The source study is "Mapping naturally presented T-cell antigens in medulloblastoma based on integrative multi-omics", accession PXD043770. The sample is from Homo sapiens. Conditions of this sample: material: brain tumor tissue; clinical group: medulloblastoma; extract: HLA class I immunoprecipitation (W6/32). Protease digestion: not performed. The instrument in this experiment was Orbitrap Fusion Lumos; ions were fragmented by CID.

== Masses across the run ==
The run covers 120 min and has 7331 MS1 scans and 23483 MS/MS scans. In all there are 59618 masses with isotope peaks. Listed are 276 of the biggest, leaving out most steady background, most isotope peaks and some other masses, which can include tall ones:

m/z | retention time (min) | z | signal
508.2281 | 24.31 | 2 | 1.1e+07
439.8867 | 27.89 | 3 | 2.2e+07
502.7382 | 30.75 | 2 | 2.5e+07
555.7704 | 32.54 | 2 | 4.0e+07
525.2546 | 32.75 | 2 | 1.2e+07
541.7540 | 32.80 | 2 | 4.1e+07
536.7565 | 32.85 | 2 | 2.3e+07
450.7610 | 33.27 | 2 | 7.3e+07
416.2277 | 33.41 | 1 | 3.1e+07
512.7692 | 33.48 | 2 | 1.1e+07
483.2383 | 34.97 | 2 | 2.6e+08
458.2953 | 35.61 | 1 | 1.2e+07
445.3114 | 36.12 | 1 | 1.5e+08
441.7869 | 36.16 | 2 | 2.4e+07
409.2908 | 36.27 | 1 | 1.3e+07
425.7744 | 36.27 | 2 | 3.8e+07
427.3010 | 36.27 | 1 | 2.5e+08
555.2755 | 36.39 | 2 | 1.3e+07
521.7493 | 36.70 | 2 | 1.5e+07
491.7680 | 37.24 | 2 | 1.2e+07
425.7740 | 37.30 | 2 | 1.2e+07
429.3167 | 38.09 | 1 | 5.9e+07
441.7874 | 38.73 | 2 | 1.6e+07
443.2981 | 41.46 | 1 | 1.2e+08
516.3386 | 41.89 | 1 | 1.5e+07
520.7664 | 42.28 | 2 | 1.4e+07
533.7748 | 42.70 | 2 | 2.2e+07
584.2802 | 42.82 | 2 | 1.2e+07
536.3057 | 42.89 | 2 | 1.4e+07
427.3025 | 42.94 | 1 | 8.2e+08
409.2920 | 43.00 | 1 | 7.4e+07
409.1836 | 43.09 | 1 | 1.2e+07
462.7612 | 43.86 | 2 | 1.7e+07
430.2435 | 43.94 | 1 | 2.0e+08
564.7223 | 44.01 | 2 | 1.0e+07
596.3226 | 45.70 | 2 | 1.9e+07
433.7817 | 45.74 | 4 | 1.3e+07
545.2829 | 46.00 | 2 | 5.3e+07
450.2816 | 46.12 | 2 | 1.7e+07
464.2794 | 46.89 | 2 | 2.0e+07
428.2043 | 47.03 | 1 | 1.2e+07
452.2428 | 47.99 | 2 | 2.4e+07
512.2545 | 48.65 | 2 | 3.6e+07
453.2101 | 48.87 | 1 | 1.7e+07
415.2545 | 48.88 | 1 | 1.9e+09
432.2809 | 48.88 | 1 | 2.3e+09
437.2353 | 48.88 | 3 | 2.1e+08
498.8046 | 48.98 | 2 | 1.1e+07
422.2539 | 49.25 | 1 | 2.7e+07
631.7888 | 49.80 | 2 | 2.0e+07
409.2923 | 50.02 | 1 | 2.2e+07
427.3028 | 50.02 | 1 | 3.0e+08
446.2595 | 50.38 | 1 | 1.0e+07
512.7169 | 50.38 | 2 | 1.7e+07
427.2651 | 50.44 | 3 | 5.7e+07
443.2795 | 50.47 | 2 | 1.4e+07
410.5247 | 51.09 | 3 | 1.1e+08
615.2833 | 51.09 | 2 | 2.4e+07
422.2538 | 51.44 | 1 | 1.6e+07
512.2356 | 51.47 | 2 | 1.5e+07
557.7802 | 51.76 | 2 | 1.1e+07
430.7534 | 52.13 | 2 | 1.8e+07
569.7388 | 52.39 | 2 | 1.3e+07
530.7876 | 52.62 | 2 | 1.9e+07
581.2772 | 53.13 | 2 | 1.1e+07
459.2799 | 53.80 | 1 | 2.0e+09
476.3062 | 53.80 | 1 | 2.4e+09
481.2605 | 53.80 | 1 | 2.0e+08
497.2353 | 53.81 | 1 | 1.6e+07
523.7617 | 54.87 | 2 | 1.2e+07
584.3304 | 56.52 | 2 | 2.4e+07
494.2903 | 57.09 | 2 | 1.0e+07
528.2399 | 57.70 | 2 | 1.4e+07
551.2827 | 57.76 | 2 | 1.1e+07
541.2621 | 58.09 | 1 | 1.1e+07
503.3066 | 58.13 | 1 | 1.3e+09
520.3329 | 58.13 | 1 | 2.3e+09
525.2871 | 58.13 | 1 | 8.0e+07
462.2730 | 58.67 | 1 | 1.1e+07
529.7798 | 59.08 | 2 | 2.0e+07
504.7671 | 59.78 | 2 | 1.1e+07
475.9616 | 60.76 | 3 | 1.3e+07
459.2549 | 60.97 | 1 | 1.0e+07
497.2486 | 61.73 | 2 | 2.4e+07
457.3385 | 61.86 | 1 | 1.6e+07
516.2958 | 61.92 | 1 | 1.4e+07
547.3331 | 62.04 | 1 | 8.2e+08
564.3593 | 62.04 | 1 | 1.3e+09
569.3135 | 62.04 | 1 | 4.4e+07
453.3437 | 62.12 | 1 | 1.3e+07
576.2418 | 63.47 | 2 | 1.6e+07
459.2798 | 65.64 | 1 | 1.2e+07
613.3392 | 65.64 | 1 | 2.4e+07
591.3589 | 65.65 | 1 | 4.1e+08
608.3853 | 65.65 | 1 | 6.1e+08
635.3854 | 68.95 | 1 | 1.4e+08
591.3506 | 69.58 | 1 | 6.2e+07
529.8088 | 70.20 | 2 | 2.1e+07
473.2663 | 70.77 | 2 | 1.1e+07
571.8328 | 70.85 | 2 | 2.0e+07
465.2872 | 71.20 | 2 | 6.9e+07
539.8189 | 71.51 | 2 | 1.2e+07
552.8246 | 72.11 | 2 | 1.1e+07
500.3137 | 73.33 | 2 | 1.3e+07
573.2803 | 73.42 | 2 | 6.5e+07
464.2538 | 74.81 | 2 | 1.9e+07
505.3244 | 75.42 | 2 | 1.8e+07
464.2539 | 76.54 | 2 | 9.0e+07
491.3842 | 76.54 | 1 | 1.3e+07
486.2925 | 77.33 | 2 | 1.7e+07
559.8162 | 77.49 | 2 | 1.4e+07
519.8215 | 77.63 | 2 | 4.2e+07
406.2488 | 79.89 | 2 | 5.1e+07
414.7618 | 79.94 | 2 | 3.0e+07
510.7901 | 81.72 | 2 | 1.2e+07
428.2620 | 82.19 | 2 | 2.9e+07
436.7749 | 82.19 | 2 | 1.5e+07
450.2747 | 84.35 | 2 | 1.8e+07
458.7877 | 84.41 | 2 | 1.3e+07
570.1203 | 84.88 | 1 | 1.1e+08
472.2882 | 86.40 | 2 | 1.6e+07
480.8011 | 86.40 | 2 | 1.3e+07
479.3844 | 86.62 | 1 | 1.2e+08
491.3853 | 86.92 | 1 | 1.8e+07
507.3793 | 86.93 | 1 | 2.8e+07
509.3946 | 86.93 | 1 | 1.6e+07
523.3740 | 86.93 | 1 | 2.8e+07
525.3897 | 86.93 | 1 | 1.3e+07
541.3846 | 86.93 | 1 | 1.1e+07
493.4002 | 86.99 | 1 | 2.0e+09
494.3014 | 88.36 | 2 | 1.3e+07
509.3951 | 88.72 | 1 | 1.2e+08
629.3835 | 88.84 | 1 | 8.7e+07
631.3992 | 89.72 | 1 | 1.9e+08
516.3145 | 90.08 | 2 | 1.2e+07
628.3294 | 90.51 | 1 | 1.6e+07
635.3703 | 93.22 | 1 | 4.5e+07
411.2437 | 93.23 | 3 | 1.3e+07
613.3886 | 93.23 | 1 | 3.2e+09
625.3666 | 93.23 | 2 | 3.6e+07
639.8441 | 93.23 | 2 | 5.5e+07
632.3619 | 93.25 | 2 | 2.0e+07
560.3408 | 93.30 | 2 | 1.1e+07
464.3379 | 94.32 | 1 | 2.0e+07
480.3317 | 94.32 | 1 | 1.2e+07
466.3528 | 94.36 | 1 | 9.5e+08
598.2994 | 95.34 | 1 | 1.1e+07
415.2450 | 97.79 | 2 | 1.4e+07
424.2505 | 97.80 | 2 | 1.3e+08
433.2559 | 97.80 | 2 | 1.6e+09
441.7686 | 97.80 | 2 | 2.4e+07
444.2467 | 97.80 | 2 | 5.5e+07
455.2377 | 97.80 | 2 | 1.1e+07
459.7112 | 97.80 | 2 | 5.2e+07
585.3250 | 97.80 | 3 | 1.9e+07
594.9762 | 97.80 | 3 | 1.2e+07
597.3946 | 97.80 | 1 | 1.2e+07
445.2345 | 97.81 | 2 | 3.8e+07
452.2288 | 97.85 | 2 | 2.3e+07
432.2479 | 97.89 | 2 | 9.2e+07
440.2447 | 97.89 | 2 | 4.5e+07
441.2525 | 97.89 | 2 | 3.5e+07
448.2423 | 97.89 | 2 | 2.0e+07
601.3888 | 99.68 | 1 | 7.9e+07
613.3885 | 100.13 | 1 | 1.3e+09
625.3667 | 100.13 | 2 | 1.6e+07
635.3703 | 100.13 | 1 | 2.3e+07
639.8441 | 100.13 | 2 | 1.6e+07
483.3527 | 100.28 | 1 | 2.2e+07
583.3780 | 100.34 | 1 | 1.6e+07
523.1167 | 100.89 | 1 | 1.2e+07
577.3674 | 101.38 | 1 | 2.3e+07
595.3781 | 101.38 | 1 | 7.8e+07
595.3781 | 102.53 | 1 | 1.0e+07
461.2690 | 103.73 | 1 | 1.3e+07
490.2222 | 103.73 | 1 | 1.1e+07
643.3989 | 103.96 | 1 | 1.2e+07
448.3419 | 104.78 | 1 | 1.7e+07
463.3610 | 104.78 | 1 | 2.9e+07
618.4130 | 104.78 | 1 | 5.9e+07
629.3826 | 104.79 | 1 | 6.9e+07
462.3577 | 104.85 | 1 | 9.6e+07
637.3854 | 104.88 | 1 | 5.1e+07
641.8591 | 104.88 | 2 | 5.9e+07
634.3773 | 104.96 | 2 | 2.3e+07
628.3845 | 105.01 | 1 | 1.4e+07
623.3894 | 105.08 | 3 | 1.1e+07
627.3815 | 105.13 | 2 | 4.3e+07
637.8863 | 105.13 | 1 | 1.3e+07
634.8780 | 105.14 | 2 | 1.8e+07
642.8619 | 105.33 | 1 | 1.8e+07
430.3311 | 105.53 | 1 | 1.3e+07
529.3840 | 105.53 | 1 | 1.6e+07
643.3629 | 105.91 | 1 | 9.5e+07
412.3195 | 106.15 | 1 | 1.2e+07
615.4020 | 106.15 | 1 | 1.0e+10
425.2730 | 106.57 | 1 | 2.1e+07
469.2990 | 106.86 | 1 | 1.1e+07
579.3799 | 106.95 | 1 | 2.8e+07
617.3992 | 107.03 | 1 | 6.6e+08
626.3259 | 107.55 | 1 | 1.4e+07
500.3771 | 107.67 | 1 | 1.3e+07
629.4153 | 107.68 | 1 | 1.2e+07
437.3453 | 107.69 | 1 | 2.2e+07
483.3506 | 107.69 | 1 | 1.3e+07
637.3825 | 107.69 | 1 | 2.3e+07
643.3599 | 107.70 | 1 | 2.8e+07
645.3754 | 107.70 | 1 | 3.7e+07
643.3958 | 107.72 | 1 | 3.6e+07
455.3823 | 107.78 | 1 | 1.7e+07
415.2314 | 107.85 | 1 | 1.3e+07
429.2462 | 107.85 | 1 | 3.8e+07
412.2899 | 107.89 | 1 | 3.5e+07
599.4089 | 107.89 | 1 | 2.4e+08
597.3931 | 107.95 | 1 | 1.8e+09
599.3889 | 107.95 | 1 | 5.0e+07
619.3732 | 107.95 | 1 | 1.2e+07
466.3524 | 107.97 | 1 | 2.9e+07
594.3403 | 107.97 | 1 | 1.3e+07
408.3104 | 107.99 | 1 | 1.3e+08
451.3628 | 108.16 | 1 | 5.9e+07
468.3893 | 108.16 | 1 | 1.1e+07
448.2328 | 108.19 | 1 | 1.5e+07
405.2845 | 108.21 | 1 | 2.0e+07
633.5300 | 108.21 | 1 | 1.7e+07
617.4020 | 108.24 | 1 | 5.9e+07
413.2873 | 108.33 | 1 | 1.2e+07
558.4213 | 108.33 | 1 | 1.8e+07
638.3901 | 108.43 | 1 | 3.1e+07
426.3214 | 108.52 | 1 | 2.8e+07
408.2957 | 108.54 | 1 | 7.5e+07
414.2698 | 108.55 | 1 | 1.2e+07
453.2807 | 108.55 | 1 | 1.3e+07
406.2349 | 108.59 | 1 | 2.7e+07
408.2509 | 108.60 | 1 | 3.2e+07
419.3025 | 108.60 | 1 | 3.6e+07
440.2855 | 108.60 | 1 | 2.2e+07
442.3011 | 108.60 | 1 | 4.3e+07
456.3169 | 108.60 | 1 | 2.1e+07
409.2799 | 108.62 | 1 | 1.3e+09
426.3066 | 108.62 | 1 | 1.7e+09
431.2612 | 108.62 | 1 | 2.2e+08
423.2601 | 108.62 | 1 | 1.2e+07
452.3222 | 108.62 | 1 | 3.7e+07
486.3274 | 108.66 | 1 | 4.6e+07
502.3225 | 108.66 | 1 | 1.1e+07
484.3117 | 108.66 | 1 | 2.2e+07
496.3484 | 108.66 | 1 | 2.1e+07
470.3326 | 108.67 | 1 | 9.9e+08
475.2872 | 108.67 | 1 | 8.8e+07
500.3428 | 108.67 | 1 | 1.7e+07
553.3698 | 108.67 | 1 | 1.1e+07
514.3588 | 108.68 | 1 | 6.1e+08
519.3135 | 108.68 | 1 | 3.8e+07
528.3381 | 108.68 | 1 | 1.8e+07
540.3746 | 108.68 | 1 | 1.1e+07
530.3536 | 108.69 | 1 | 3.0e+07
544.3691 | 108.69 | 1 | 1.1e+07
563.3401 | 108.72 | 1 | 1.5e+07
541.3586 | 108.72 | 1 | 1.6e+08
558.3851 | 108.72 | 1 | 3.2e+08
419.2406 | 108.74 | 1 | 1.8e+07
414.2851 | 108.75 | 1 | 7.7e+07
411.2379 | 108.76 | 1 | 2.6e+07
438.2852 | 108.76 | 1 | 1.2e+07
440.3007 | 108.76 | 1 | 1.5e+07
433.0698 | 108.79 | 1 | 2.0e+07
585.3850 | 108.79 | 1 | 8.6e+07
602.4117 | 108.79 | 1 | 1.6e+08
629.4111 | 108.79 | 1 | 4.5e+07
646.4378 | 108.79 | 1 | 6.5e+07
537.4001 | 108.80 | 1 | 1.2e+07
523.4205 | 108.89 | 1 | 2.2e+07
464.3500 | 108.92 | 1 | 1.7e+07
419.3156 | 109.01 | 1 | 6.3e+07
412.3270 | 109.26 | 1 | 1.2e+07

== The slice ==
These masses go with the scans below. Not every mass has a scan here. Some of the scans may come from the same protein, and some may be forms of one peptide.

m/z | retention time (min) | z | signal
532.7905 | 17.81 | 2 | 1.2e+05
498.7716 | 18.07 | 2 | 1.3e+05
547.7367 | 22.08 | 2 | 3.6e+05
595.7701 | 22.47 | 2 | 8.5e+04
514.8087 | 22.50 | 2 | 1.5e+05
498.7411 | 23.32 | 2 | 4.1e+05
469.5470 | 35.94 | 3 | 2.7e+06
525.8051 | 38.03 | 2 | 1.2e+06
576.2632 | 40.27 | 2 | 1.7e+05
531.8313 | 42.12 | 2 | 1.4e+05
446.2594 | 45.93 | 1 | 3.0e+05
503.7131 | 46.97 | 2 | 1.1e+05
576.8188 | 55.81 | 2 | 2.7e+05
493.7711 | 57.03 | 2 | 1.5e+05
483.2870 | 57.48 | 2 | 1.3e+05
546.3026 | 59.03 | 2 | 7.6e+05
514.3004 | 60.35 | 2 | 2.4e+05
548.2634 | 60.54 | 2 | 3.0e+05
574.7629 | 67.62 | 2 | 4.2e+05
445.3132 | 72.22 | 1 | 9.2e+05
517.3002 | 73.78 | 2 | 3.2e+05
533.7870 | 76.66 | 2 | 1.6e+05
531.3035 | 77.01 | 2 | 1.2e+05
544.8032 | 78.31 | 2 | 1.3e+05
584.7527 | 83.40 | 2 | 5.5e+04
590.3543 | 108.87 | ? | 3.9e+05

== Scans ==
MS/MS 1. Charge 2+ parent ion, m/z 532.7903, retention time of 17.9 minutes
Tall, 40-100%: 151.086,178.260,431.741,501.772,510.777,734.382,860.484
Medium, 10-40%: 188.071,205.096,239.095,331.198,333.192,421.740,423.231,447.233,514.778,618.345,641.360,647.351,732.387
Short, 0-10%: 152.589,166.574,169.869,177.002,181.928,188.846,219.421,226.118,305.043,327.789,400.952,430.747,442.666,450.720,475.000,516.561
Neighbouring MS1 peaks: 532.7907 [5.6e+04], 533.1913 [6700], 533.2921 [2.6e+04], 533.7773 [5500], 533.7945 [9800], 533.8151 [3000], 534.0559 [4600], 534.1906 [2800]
Interpretation: TTKSTVNKW (high)
Protein: WD repeat-containing protein 48 (WDR48, Q8TAF3)
Assignments:
* 205.096 = y1
* 331.198 = b3
* 333.192 = y2
* 421.740 = b8-H2O 2+
* 423.231 = y7-NH3 2+
* 430.747 = b8 2+
* 431.741 = y7 2+
* 447.233 = y3
* 618.345 = b6
* 647.351 = y5
* 732.387 = b7
* 734.382 = y6
* 860.484 = b8

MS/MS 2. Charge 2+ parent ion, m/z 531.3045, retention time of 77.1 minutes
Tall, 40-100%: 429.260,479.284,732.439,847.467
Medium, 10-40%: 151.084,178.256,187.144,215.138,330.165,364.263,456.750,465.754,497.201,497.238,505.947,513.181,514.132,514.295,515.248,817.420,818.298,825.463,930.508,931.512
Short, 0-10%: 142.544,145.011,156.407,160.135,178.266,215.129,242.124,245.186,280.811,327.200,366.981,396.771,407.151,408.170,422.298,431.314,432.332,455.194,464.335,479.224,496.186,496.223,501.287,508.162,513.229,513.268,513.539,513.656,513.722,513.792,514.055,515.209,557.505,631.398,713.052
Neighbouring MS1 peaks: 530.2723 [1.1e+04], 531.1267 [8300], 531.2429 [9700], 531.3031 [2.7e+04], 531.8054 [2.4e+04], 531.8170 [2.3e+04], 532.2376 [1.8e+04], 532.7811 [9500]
Interpretation: TLDPRSFLL (fairly high)
Protein: Proteinase-activated receptor 1 (F2R, P25116)
Assignments:
* 187.144 = a2
* 215.138 = b2
* 245.186 = y2
* 330.165 = b3
* 456.750 = b8-H2O 2+
* 465.754 = b8 2+
* 479.284 = y4
* 732.439 = y6
* 817.420 = b7
* 847.467 = y7
* 930.508 = b8

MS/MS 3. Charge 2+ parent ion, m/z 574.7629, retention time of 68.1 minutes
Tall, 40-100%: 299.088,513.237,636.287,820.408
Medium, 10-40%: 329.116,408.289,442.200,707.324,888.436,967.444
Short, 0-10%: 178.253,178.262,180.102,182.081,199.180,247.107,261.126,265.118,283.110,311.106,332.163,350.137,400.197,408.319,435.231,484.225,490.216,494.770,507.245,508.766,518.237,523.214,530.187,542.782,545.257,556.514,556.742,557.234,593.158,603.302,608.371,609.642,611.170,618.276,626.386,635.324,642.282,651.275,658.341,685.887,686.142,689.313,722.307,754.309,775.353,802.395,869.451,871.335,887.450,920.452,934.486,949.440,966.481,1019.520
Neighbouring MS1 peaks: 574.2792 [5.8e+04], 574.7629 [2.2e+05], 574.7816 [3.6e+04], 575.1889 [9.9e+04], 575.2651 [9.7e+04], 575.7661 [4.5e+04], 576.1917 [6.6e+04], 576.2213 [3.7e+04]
Interpretation: YTELEAIM(ox)Y (high)
Protein: Peroxisomal multifunctional enzyme type 2 (HSD17B4, P51659)
Assignments:
* 182.081 = y1
* 247.107 = b2-H2O
* 261.126 = internal IM(ox)
* 265.118 = b2
* 311.106 = y2-H2O
* 329.116 = y2
* 332.163 = internal AIM(ox)
* 442.200 = y3
* 507.245 = b4
* 513.237 = y4
* 618.276 = b5-H2O
* 636.287 = b5
* 642.282 = y5
* 689.313 = b6-H2O
* 707.324 = b6
* 802.395 = b7-H2O
* 820.408 = b7
* 949.440 = b8-H2O
* 967.444 = b8

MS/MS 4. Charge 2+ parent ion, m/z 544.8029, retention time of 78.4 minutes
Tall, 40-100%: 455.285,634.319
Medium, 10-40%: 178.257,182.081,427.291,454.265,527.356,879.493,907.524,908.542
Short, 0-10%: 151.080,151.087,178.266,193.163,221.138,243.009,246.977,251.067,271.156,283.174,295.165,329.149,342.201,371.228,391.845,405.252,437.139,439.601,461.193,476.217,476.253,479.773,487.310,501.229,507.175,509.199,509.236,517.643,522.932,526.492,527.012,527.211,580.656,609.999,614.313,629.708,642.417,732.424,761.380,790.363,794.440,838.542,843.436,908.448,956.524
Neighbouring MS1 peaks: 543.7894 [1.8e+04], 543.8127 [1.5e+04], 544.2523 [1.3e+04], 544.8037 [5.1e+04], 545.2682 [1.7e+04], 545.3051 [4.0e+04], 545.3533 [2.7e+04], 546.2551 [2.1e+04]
Interpretation: ILDIPNQLY (high)
Protein: Helicase MOV-10 (MOV10, Q9HCE1)
Assignments:
* 182.081 = y1
* 295.165 = y2
* 342.201 = b3
* 427.291 = a4
* 455.285 = b4
* 634.319 = y5
* 794.440 = b7
* 907.524 = b8

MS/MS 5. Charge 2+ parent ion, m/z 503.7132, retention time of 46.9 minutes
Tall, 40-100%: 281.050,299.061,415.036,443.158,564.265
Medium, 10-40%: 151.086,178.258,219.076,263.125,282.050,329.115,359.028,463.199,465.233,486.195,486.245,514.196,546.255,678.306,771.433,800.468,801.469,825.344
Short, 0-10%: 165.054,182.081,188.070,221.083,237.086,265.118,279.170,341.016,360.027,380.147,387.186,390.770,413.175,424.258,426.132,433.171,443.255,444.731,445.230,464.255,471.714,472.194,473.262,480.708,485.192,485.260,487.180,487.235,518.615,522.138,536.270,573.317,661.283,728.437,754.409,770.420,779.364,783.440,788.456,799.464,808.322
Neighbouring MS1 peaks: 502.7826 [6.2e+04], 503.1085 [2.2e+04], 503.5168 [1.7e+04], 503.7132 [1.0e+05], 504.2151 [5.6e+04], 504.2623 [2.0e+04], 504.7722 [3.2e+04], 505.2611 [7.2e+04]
Interpretation: YTDLANM(ox)Y (high)
Protein: Interferon-induced protein with tetratricopeptide repeats 5 (IFIT5, Q13325)
Assignments:
* 182.081 = y1
* 265.118 = b2
* 329.115 = y2
* 380.147 = b3
* 426.132 = y3-NH3
* 443.158 = y3
* 471.714 = precursor-CH4SO 2+
* 514.196 = y4
* 536.270 = a5
* 546.255 = b5-H2O
* 564.265 = b5
* 661.283 = b6-NH3
* 678.306 = b6
* 808.322 = b7-NH3
* 825.344 = b7

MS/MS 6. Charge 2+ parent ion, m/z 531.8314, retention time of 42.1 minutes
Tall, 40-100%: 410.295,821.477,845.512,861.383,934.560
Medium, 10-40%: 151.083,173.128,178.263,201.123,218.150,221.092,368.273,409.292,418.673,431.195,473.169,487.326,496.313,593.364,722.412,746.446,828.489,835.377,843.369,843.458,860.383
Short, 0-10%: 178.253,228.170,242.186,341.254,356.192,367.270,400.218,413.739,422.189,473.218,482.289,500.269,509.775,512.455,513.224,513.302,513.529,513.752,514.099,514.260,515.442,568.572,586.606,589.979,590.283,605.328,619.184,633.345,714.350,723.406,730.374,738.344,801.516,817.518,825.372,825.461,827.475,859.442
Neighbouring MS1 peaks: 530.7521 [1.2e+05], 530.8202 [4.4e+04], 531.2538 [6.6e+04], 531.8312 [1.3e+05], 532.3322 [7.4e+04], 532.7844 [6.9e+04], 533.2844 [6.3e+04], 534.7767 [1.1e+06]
Interpretation: KLVEYIVKA (high)
Protein: PWWP domain-containing DNA repair factor 3A (PWWP3A, Q2TAK8)
Assignments:
* 201.123 = y2-NH3
* 218.150 = y2
* 242.186 = b2
* 341.254 = b3
* 593.364 = y5
* 722.412 = y6
* 746.446 = b6
* 817.518 = a7
* 821.477 = y7
* 828.489 = b7-NH3
* 845.512 = b7
* 934.560 = y8

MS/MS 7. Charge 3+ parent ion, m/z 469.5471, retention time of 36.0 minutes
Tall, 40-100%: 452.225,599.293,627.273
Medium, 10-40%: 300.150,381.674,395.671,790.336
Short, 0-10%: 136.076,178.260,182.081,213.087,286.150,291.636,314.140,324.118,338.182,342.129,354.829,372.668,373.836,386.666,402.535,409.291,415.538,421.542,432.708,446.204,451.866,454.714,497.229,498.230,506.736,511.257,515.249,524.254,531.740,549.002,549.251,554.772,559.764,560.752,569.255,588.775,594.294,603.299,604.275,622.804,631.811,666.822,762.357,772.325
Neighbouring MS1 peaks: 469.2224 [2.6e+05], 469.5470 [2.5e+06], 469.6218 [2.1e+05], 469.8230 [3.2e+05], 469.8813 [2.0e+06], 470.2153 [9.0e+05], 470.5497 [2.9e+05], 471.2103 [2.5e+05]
Interpretation: ETEREYFNRY (high)
Protein: E3 ubiquitin-protein ligase RBBP6 (RBBP6, Q7Z6E9)
Assignments:
* 136.076 = Imm-Y
* 182.081 = y1
* 213.087 = b2-H2O
* 286.150 = internal ER
* 291.636 = y4-NH3 2+
* 300.150 = y4 2+
* 314.140 = b5-H2O 2+
* 338.182 = y2
* 342.129 = b3-H2O
* 395.671 = b6-H2O 2+
* 446.204 = y6 2+
* 452.225 = y3
* 498.230 = b4-H2O
* 515.249 = y7-H2O 2+
* 524.254 = y7 2+
* 588.775 = y8 2+
* 599.293 = y4
* 604.275 = b9-H2O 2+
* 627.273 = b5-H2O
* 762.357 = y5
* 790.336 = b6-H2O

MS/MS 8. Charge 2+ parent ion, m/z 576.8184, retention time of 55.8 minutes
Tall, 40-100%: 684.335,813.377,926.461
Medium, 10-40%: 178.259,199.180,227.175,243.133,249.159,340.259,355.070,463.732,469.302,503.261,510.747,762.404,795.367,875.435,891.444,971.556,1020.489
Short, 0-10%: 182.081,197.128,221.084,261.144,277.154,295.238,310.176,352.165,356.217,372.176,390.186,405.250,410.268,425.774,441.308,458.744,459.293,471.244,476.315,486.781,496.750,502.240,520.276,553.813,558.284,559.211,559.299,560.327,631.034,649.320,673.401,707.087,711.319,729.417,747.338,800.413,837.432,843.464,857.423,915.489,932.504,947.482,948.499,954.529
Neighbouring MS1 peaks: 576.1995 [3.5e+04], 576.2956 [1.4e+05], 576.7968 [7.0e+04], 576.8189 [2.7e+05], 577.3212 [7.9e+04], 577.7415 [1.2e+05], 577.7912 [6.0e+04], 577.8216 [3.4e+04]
Interpretation: LLLEPYNKY (high)
Protein: Myosin-9 (MYH9, P35579)
Assignments:
* 182.081 = y1
* 199.180 = a2
* 227.175 = b2
* 243.133 = internal LE
* 310.176 = y2
* 340.259 = b3
* 356.217 = internal LLE
* 441.308 = a4
* 463.732 = y7 2+
* 469.302 = b4
* 503.261 = internal PYNK
* 520.276 = y8 2+
* 684.335 = y5
* 729.417 = b6
* 795.367 = y6-H2O
* 813.377 = y6
* 843.464 = b7
* 926.461 = y7
* 954.529 = b8-NH3
* 971.556 = b8
Probably co-isolated: YLKDEIEEL (2+), giving y2 261.144, b2 277.154, y3 390.186, b3 405.250, b5 649.320, y6 747.338, b6 762.404, y7 875.435, b7 891.444, b8 1020.489

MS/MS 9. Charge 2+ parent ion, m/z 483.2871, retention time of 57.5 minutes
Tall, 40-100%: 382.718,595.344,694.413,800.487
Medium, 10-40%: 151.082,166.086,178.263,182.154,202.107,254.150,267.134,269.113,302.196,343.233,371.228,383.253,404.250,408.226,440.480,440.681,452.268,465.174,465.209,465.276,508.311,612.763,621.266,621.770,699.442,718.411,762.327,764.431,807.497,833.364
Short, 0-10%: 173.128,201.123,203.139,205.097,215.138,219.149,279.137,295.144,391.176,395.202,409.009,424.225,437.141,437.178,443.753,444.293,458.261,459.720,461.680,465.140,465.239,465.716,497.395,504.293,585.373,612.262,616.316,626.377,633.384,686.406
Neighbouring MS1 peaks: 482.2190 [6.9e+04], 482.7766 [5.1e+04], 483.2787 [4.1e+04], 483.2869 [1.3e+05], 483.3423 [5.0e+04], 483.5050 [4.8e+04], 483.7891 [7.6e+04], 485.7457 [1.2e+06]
Interpretation: GTLVSKITF (high)
Protein: Mediator of RNA polymerase II transcription subunit 1 (MED1, Q15648)
Assignments:
* 166.086 = y1
* 254.150 = b3-H2O
* 267.134 = y2
* 343.233 = a4
* 371.228 = b4
* 404.250 = y7 2+
* 458.261 = b5
* 508.311 = y4
* 595.344 = y5
* 694.413 = y6
* 699.442 = b7
* 800.487 = b8
* 807.497 = y7

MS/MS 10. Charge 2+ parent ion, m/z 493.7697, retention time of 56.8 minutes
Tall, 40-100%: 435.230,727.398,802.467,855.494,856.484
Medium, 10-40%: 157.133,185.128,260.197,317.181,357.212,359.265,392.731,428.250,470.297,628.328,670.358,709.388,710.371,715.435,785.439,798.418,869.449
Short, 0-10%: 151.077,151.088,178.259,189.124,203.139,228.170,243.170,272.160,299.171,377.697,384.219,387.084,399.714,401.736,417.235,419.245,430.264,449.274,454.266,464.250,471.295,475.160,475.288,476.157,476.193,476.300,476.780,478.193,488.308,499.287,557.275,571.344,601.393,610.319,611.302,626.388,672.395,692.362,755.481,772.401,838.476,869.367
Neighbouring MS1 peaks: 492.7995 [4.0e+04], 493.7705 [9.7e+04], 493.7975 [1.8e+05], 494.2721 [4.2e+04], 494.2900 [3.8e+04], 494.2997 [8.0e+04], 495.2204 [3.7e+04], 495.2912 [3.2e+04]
Interpretation: VM(ox)NPVIQAV (fairly high)
Protein: MAX gene-associated protein (MGA, Q8IWI9)
Assignments:
* 189.124 = y2
* 299.171 = y3-H2O
* 317.181 = y3
* 430.264 = y4
* 557.275 = b5
* 626.388 = y6
* 670.358 = b6
* 798.418 = b7
* 869.449 = b8
Probably co-isolated: ALSNLEVKL (2+), giving b2 185.128, y2 260.197, b3 272.160, y3 359.265, y4 488.308, b5 499.287, y5 601.393, b6 628.328, y6 715.435, b7 727.398, y7 802.467, b8 855.494

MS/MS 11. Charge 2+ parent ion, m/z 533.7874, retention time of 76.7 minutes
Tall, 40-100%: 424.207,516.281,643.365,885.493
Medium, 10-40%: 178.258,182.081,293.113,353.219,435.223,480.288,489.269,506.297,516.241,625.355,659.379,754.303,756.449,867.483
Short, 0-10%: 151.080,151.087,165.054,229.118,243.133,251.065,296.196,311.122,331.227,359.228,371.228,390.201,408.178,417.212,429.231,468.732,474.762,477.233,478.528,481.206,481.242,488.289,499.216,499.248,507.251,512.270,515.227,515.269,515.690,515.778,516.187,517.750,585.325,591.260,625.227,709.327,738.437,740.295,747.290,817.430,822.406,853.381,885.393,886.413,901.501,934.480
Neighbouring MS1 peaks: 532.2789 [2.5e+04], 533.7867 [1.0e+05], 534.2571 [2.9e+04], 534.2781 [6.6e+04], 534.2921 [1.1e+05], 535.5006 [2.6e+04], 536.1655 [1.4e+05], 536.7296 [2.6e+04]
Interpretation: LLDSTILEY (high)
Protein: WD repeat-containing and planar cell polarity effector protein fritz homolog (WDPCP, O95876)
Assignments:
* 182.081 = y1
* 229.118 = internal LD
* 243.133 = internal LE
* 293.113 = y2-H2O
* 311.122 = y2
* 424.207 = y3
* 429.231 = b4
* 512.270 = b5-H2O
* 625.355 = b6-H2O
* 643.365 = b6
* 738.437 = b7-H2O
* 756.449 = b7
* 867.483 = b8-H2O
* 885.493 = b8

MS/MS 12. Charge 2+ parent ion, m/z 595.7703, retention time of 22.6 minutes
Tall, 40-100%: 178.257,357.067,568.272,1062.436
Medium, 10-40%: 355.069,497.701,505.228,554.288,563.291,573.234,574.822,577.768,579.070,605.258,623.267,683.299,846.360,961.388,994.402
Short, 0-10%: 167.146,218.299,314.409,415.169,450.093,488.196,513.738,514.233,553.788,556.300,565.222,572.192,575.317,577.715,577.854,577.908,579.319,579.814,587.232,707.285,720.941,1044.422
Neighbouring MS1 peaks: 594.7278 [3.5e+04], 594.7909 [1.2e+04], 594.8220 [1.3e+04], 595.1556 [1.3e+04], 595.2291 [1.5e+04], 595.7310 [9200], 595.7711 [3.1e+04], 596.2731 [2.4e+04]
Interpretation: KTDYDTREY (high)
Protein: E3 ubiquitin-protein ligase RBBP6 (RBBP6, Q7Z6E9)
Assignments:
* 415.169 = y6-NH3 2+
* 505.228 = b8 2+
* 568.272 = y4
* 605.258 = b5-H2O
* 623.267 = b5
* 683.299 = y5
* 707.285 = b6-NH3
* 846.360 = y6
* 961.388 = y7
* 1044.422 = y8-H2O
* 1062.436 = y8

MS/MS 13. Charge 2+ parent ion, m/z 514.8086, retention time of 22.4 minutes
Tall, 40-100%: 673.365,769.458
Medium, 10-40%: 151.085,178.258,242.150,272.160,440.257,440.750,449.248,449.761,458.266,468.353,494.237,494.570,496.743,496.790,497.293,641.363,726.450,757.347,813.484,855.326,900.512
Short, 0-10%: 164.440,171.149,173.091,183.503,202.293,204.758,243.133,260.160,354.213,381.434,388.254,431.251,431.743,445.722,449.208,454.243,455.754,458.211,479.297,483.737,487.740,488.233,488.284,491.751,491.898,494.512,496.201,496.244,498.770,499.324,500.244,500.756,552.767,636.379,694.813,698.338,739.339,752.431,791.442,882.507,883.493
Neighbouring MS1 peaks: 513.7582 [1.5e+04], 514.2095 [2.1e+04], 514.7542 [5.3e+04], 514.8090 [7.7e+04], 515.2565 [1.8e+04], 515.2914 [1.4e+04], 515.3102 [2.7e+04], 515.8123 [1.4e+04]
Interpretation: KSSPLQKQL (high)
Protein: Proteinase-activated receptor 1 (F2R, P25116)
Assignments:
* 242.150 = y2-H2O
* 243.133 = y2-NH3
* 260.160 = y2
* 388.254 = y3
* 440.257 = b8-H2O 2+
* 440.750 = b8-NH3 2+
* 641.363 = b6
* 726.450 = y6
* 752.431 = b7-NH3
* 769.458 = b7
* 813.484 = y7
* 882.507 = y8-H2O
* 883.493 = y8-NH3
* 900.512 = y8

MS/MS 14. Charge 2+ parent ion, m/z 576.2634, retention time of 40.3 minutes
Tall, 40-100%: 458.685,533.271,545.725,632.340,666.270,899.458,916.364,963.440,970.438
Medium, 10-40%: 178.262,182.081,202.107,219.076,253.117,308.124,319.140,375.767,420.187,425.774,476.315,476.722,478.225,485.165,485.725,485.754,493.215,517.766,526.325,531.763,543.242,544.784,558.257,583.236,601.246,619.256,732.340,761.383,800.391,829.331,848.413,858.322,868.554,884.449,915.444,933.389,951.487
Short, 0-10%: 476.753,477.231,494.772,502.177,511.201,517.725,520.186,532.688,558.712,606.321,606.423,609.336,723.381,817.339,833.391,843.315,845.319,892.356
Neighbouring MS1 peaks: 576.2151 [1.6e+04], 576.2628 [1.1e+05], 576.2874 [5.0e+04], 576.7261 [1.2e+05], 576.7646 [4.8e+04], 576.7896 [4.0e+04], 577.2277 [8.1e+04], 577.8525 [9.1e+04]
Interpretation: STDSEVLTHY (high)
Protein: Endoplasmic reticulum resident protein 27 (ERP27, Q96DN0)
Assignments:
* 182.081 = y1
* 319.140 = y2
* 420.187 = y3
* 476.722 = b9-H2O 2+
* 485.725 = b9 2+
* 502.177 = b5-H2O
* 520.186 = b5
* 533.271 = y4
* 601.246 = b6-H2O
* 619.256 = b6
* 632.340 = y5
* 732.340 = b7
* 761.383 = y6
* 833.391 = b8
* 848.413 = y7
* 963.440 = y8
* 970.438 = b9
Probably co-isolated: AEDLNTRVAY (2+), giving y2 253.117, b5 543.242, y5 609.336, y6 723.381, b7 800.391, b8 899.458, y8 951.487

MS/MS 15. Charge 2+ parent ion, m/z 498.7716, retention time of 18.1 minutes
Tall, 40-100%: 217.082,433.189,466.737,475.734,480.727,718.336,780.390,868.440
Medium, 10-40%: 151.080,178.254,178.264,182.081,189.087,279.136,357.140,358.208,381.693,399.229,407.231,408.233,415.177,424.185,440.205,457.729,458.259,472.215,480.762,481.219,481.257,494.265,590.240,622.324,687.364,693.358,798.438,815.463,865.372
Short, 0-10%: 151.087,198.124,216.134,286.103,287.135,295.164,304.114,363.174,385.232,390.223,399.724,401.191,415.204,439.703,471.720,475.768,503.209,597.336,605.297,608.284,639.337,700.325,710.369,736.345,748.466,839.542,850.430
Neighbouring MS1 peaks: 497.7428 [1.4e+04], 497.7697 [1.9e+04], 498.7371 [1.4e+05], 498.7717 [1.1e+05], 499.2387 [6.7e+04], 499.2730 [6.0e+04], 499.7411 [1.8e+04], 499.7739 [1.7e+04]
Interpretation: KSAAKESLY (high)
Protein: Sterol regulatory element-binding protein 2 (SREBF2, Q12772)
Assignments:
* 182.081 = y1
* 198.124 = b2-H2O
* 216.134 = b2
* 295.164 = y2
* 358.208 = b4
* 399.229 = b8-H2O 2+
* 399.724 = b8-NH3 2+
* 408.233 = b8 2+
* 458.259 = internal KESL
* 597.336 = b6-H2O
* 639.337 = y5
* 710.369 = y6
* 798.438 = b8-NH3
* 815.463 = b8
* 850.430 = y8-H2O
* 868.440 = y8
Probably co-isolated: SESAQSKM(ox)L (2+), giving b2 217.082, y2 279.136, b3 304.114, y3 407.231, y4 494.265, b5 503.209, b6 590.240, y5 622.324, y6 693.358, b7 718.336, y7 780.390, b8 865.372

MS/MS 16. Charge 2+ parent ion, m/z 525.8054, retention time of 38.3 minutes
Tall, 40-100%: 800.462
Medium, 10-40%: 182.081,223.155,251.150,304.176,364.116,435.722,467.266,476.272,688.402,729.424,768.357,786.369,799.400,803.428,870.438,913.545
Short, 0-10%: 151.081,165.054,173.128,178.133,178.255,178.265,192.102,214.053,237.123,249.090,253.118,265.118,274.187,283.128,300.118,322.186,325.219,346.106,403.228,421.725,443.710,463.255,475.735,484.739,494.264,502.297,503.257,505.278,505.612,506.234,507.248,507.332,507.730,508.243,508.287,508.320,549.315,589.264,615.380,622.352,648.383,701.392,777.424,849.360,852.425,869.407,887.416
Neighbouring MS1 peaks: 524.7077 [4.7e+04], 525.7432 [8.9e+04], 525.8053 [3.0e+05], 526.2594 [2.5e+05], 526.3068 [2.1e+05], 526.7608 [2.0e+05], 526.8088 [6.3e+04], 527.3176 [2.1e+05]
Interpretation: HLANIVERV (high)
Protein: E3 ubiquitin-protein ligase TRIM22 (TRIM22, Q8IYM9)
Assignments:
* 223.155 = a2
* 251.150 = b2
* 274.187 = y2
* 304.176 = b3-H2O
* 322.186 = b3
* 403.228 = y3
* 467.266 = b8 2+
* 502.297 = y4
* 549.315 = b5
* 615.380 = y5
* 648.383 = b6
* 729.424 = y6
* 777.424 = b7
* 800.462 = y7
* 913.545 = y8
Probably co-isolated: TM(ox)DPKPLAY (2+), giving y1 182.081, b2 249.090, y2 253.118, b3 364.116, y4 463.255, b5 589.264, y6 688.402, b7 799.400, y7 803.428, b8 870.438

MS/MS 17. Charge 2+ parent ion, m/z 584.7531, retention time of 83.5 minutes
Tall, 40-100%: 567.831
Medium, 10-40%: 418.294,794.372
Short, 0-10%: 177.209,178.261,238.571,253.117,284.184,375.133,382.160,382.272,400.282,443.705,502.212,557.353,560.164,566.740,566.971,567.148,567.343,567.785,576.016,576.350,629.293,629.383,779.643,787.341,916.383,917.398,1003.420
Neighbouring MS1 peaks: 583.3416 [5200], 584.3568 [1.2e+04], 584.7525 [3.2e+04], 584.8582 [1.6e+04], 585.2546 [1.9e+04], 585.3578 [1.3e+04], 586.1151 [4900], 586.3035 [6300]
Interpretation: (ac)-M(ox)NAPPAFESF (fairly high)
Protein: DNA-directed RNA polymerase II subunit RPB11-b2 (POLR2J3, Q9H1A7) (or a close relative)
Assignments:
* 253.117 = y2
* 375.133 = b3
* 382.160 = y3
* 787.341 = b7
* 794.372 = y7
* 916.383 = b8
* 1003.420 = b9

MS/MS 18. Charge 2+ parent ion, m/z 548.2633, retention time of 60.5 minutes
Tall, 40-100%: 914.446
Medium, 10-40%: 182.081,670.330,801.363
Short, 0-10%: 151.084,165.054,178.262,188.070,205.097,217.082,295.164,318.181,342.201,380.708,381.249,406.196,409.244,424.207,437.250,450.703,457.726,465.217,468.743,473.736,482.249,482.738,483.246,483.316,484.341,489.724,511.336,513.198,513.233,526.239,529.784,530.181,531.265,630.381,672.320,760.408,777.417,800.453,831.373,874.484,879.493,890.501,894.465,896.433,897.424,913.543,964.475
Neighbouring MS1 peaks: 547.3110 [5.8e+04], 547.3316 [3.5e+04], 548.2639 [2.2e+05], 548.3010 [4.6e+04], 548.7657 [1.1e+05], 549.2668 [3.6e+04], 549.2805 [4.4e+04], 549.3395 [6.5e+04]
Interpretation: LLDSDQELY (high)
Protein: Beta-adrenergic receptor kinase 1 (GRK2, P25098)
Assignments:
* 182.081 = y1
* 295.164 = y2
* 342.201 = b3
* 406.196 = y3-H2O
* 424.207 = y3
* 672.320 = b6
* 801.363 = b7
* 896.433 = b8-H2O
* 897.424 = b8-NH3
* 914.446 = b8

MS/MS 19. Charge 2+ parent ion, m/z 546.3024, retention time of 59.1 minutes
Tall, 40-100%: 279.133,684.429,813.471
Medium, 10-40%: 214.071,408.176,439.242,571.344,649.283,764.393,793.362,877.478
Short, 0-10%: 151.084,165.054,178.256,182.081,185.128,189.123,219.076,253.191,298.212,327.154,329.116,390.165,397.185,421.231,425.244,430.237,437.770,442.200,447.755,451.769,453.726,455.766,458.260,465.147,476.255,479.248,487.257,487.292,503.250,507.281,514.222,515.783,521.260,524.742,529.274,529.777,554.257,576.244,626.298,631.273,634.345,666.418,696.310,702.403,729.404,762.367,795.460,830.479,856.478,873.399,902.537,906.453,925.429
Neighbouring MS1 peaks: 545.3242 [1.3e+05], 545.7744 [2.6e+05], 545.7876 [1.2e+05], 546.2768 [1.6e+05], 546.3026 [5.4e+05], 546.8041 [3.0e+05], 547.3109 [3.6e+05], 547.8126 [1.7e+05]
Interpretation: KTDLLLEPY (high)
Protein: Myosin-9 (MYH9, P35579)
Assignments:
* 182.081 = y1
* 279.133 = y2
* 390.165 = y3-H2O
* 408.176 = y3
* 455.766 = b8 2+
* 458.260 = b4
* 503.250 = y4-H2O
* 521.260 = y4
* 571.344 = b5
* 634.345 = y5
* 666.418 = b6-H2O
* 684.429 = b6
* 795.460 = b7-H2O
* 813.471 = b7

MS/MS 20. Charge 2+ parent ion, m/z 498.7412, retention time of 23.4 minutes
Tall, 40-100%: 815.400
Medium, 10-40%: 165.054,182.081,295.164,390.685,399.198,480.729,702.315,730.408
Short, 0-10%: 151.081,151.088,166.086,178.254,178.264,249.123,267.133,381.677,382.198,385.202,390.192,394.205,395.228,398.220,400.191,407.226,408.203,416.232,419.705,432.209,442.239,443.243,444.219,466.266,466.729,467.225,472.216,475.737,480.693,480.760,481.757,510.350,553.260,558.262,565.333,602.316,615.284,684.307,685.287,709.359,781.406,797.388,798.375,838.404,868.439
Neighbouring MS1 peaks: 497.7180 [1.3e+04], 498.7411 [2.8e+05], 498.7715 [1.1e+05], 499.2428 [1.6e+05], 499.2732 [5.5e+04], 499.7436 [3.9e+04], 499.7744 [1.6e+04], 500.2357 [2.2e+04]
Interpretation: GTERNGSLY (high)
Protein: Arf-GAP with SH3 domain, ANK repeat and PH domain-containing protein 2 (ASAP2, O43150)
Assignments:
* 182.081 = y1
* 295.164 = y2
* 382.198 = y3
* 399.198 = b8-H2O 2+
* 400.191 = internal ERN
* 408.203 = b8 2+
* 419.705 = y7 2+
* 444.219 = b4
* 553.260 = y5
* 558.262 = b5
* 615.284 = b6
* 684.307 = b7-H2O
* 685.287 = b7-NH3
* 702.315 = b7
* 709.359 = y6
* 797.388 = b8-H2O
* 798.375 = b8-NH3
* 815.400 = b8
* 838.404 = y7
Probably co-isolated: KSTDVAKTF (2+), giving y1 166.086, y2 267.133, y3 395.228, b4 432.209, y4 466.266, y5 565.333, b6 602.316, b7 730.408, y7 781.406, y8 868.439

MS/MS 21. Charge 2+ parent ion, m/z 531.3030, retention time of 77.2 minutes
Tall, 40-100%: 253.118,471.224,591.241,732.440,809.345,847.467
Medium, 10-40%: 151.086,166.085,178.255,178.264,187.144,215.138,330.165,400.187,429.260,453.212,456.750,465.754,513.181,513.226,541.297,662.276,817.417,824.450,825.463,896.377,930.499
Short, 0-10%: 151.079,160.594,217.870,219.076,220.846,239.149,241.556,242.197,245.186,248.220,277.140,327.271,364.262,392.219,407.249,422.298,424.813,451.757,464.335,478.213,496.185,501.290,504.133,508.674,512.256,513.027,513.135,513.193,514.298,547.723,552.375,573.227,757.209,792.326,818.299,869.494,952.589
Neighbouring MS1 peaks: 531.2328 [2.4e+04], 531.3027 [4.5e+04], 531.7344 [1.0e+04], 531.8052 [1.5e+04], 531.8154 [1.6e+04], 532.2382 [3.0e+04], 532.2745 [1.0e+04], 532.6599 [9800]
Interpretation: unknown
Part of the spectrum fits: EEFGQAFSF (2+), giving y1 166.085, y2 253.118, y3 400.187, y4 471.224, b5 591.241, b6 662.276, b7 809.345, b8 896.377

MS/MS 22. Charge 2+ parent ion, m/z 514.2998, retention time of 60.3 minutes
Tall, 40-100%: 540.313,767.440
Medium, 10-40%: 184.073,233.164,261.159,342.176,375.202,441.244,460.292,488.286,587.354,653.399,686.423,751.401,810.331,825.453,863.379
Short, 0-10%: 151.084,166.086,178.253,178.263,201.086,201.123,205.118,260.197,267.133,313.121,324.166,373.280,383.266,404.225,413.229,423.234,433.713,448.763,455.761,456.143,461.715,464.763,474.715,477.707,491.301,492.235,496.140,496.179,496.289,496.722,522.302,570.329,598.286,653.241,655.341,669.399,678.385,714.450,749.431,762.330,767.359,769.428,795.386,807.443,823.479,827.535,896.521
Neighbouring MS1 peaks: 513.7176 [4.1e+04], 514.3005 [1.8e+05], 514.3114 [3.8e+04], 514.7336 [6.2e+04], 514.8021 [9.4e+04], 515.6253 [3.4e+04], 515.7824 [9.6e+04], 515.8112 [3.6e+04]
Interpretation: FINIVVHSV (high)
Protein: Formin-like protein 2 (FMNL2, Q96PY5) (or a close relative)
Assignments:
* 205.118 = y2
* 233.164 = a2
* 261.159 = b2
* 324.166 = y3-H2O
* 342.176 = y3
* 375.202 = b3
* 423.234 = y4-H2O
* 441.244 = y4
* 455.761 = b8 2+
* 460.292 = a4
* 488.286 = b4
* 522.302 = y5-H2O
* 540.313 = y5
* 570.329 = b5-NH3
* 587.354 = b5
* 653.399 = y6
* 669.399 = b6-NH3
* 686.423 = b6
* 749.431 = y7-H2O
* 767.440 = y7
* 823.479 = b7
Probably co-isolated: AEINNIIKI (2+), giving b2 201.086, y2 260.197, y3 373.280, b6 655.341, y6 714.450, y7 827.535, b8 896.521

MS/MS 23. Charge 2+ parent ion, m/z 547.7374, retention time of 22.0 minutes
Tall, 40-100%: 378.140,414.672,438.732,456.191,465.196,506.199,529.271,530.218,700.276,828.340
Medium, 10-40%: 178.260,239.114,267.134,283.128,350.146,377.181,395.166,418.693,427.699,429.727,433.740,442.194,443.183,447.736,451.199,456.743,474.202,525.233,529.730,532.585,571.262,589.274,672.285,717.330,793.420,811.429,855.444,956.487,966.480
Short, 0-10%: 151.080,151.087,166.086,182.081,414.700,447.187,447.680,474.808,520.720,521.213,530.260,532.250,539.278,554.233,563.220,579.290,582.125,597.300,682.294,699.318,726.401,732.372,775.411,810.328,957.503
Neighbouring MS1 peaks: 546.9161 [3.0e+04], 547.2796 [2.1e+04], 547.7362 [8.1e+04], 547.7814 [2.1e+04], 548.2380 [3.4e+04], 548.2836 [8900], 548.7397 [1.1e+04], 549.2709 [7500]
Interpretation: (pyro)-QEHQGHQTF (high)
Protein: E3 ubiquitin-protein ligase TRIM22 (TRIM22, Q8IYM9)
Assignments:
* 166.086 = y1
* 267.134 = y2
* 350.146 = a3
* 377.181 = y3-H2O
* 378.140 = b3
* 395.166 = internal EHQ
* 414.672 = b7 2+
* 418.693 = y7-H2O 2+
* 427.699 = y7 2+
* 456.191 = b8-H2O 2+
* 465.196 = b8 2+
* 506.199 = b4
* 532.250 = y4
* 563.220 = b5
* 571.262 = y5-H2O
* 589.274 = y5
* 672.285 = a6
* 699.318 = y6-H2O
* 700.276 = b6
* 717.330 = y6
* 810.328 = b7-H2O
* 828.340 = b7

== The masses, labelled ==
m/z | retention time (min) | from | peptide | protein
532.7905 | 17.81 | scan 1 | TTKSTVNKW | WDR48
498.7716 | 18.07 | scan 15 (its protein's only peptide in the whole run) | KSAAKESLY | SREBF2 (rests on one peptide)
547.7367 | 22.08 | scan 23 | (pyro)-QEHQGHQTF | TRIM22
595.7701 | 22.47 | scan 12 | KTDYDTREY | RBBP6
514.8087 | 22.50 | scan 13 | KSSPLQKQL | F2R
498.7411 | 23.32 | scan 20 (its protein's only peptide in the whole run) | GTERNGSLY | ASAP2 (rests on one peptide)
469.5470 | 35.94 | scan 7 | ETEREYFNRY | RBBP6
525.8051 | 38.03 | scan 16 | HLANIVERV | TRIM22
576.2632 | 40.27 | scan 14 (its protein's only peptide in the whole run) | STDSEVLTHY | ERP27 (rests on one peptide)
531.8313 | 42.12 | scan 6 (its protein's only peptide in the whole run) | KLVEYIVKA | PWWP3A (rests on one peptide)
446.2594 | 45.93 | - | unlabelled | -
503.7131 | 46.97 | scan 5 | YTDLANM(ox)Y | IFIT5
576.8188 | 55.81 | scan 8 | LLLEPYNKY | MYH9
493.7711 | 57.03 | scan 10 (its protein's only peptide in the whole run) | VM(ox)NPVIQAV | MGA (rests on one peptide)
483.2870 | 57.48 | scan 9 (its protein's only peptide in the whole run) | GTLVSKITF | MED1 (rests on one peptide)
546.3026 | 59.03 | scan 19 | KTDLLLEPY | MYH9
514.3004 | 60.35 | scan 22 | FINIVVHSV | FMNL2 (or a close relative)
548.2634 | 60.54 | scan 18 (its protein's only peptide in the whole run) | LLDSDQELY | GRK2 (rests on one peptide)
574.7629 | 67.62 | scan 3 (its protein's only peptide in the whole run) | YTELEAIM(ox)Y | HSD17B4 (rests on one peptide)
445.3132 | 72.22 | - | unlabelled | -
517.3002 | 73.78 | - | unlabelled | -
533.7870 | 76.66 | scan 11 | LLDSTILEY | WDPCP
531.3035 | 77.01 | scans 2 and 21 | TLDPRSFLL | F2R
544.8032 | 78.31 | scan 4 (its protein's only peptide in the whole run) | ILDIPNQLY | MOV10 (rests on one peptide)
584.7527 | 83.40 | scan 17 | (ac)-M(ox)NAPPAFESF | POLR2J3 (or a close relative)
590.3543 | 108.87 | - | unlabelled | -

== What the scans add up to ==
- Scans 2 and 13: 2 peptides of Proteinase-activated receptor 1 (F2R, P25116). These scans cover residues 37-45 and 76-84 of its 425 residues.
- Scans 7 and 12: 2 peptides of E3 ubiquitin-protein ligase RBBP6 (RBBP6, Q7Z6E9). These scans cover residues 790-799 and 1474-1482 of its 1792 residues.
- Scans 8 and 19: 2 peptides of Myosin-9 (MYH9, P35579). These scans cover residues 289-300 of its 1960 residues.
- Scans 16 and 23: 2 peptides of E3 ubiquitin-protein ligase TRIM22 (TRIM22, Q8IYM9). These scans cover residues 73-81 and 123-131 of its 498 residues.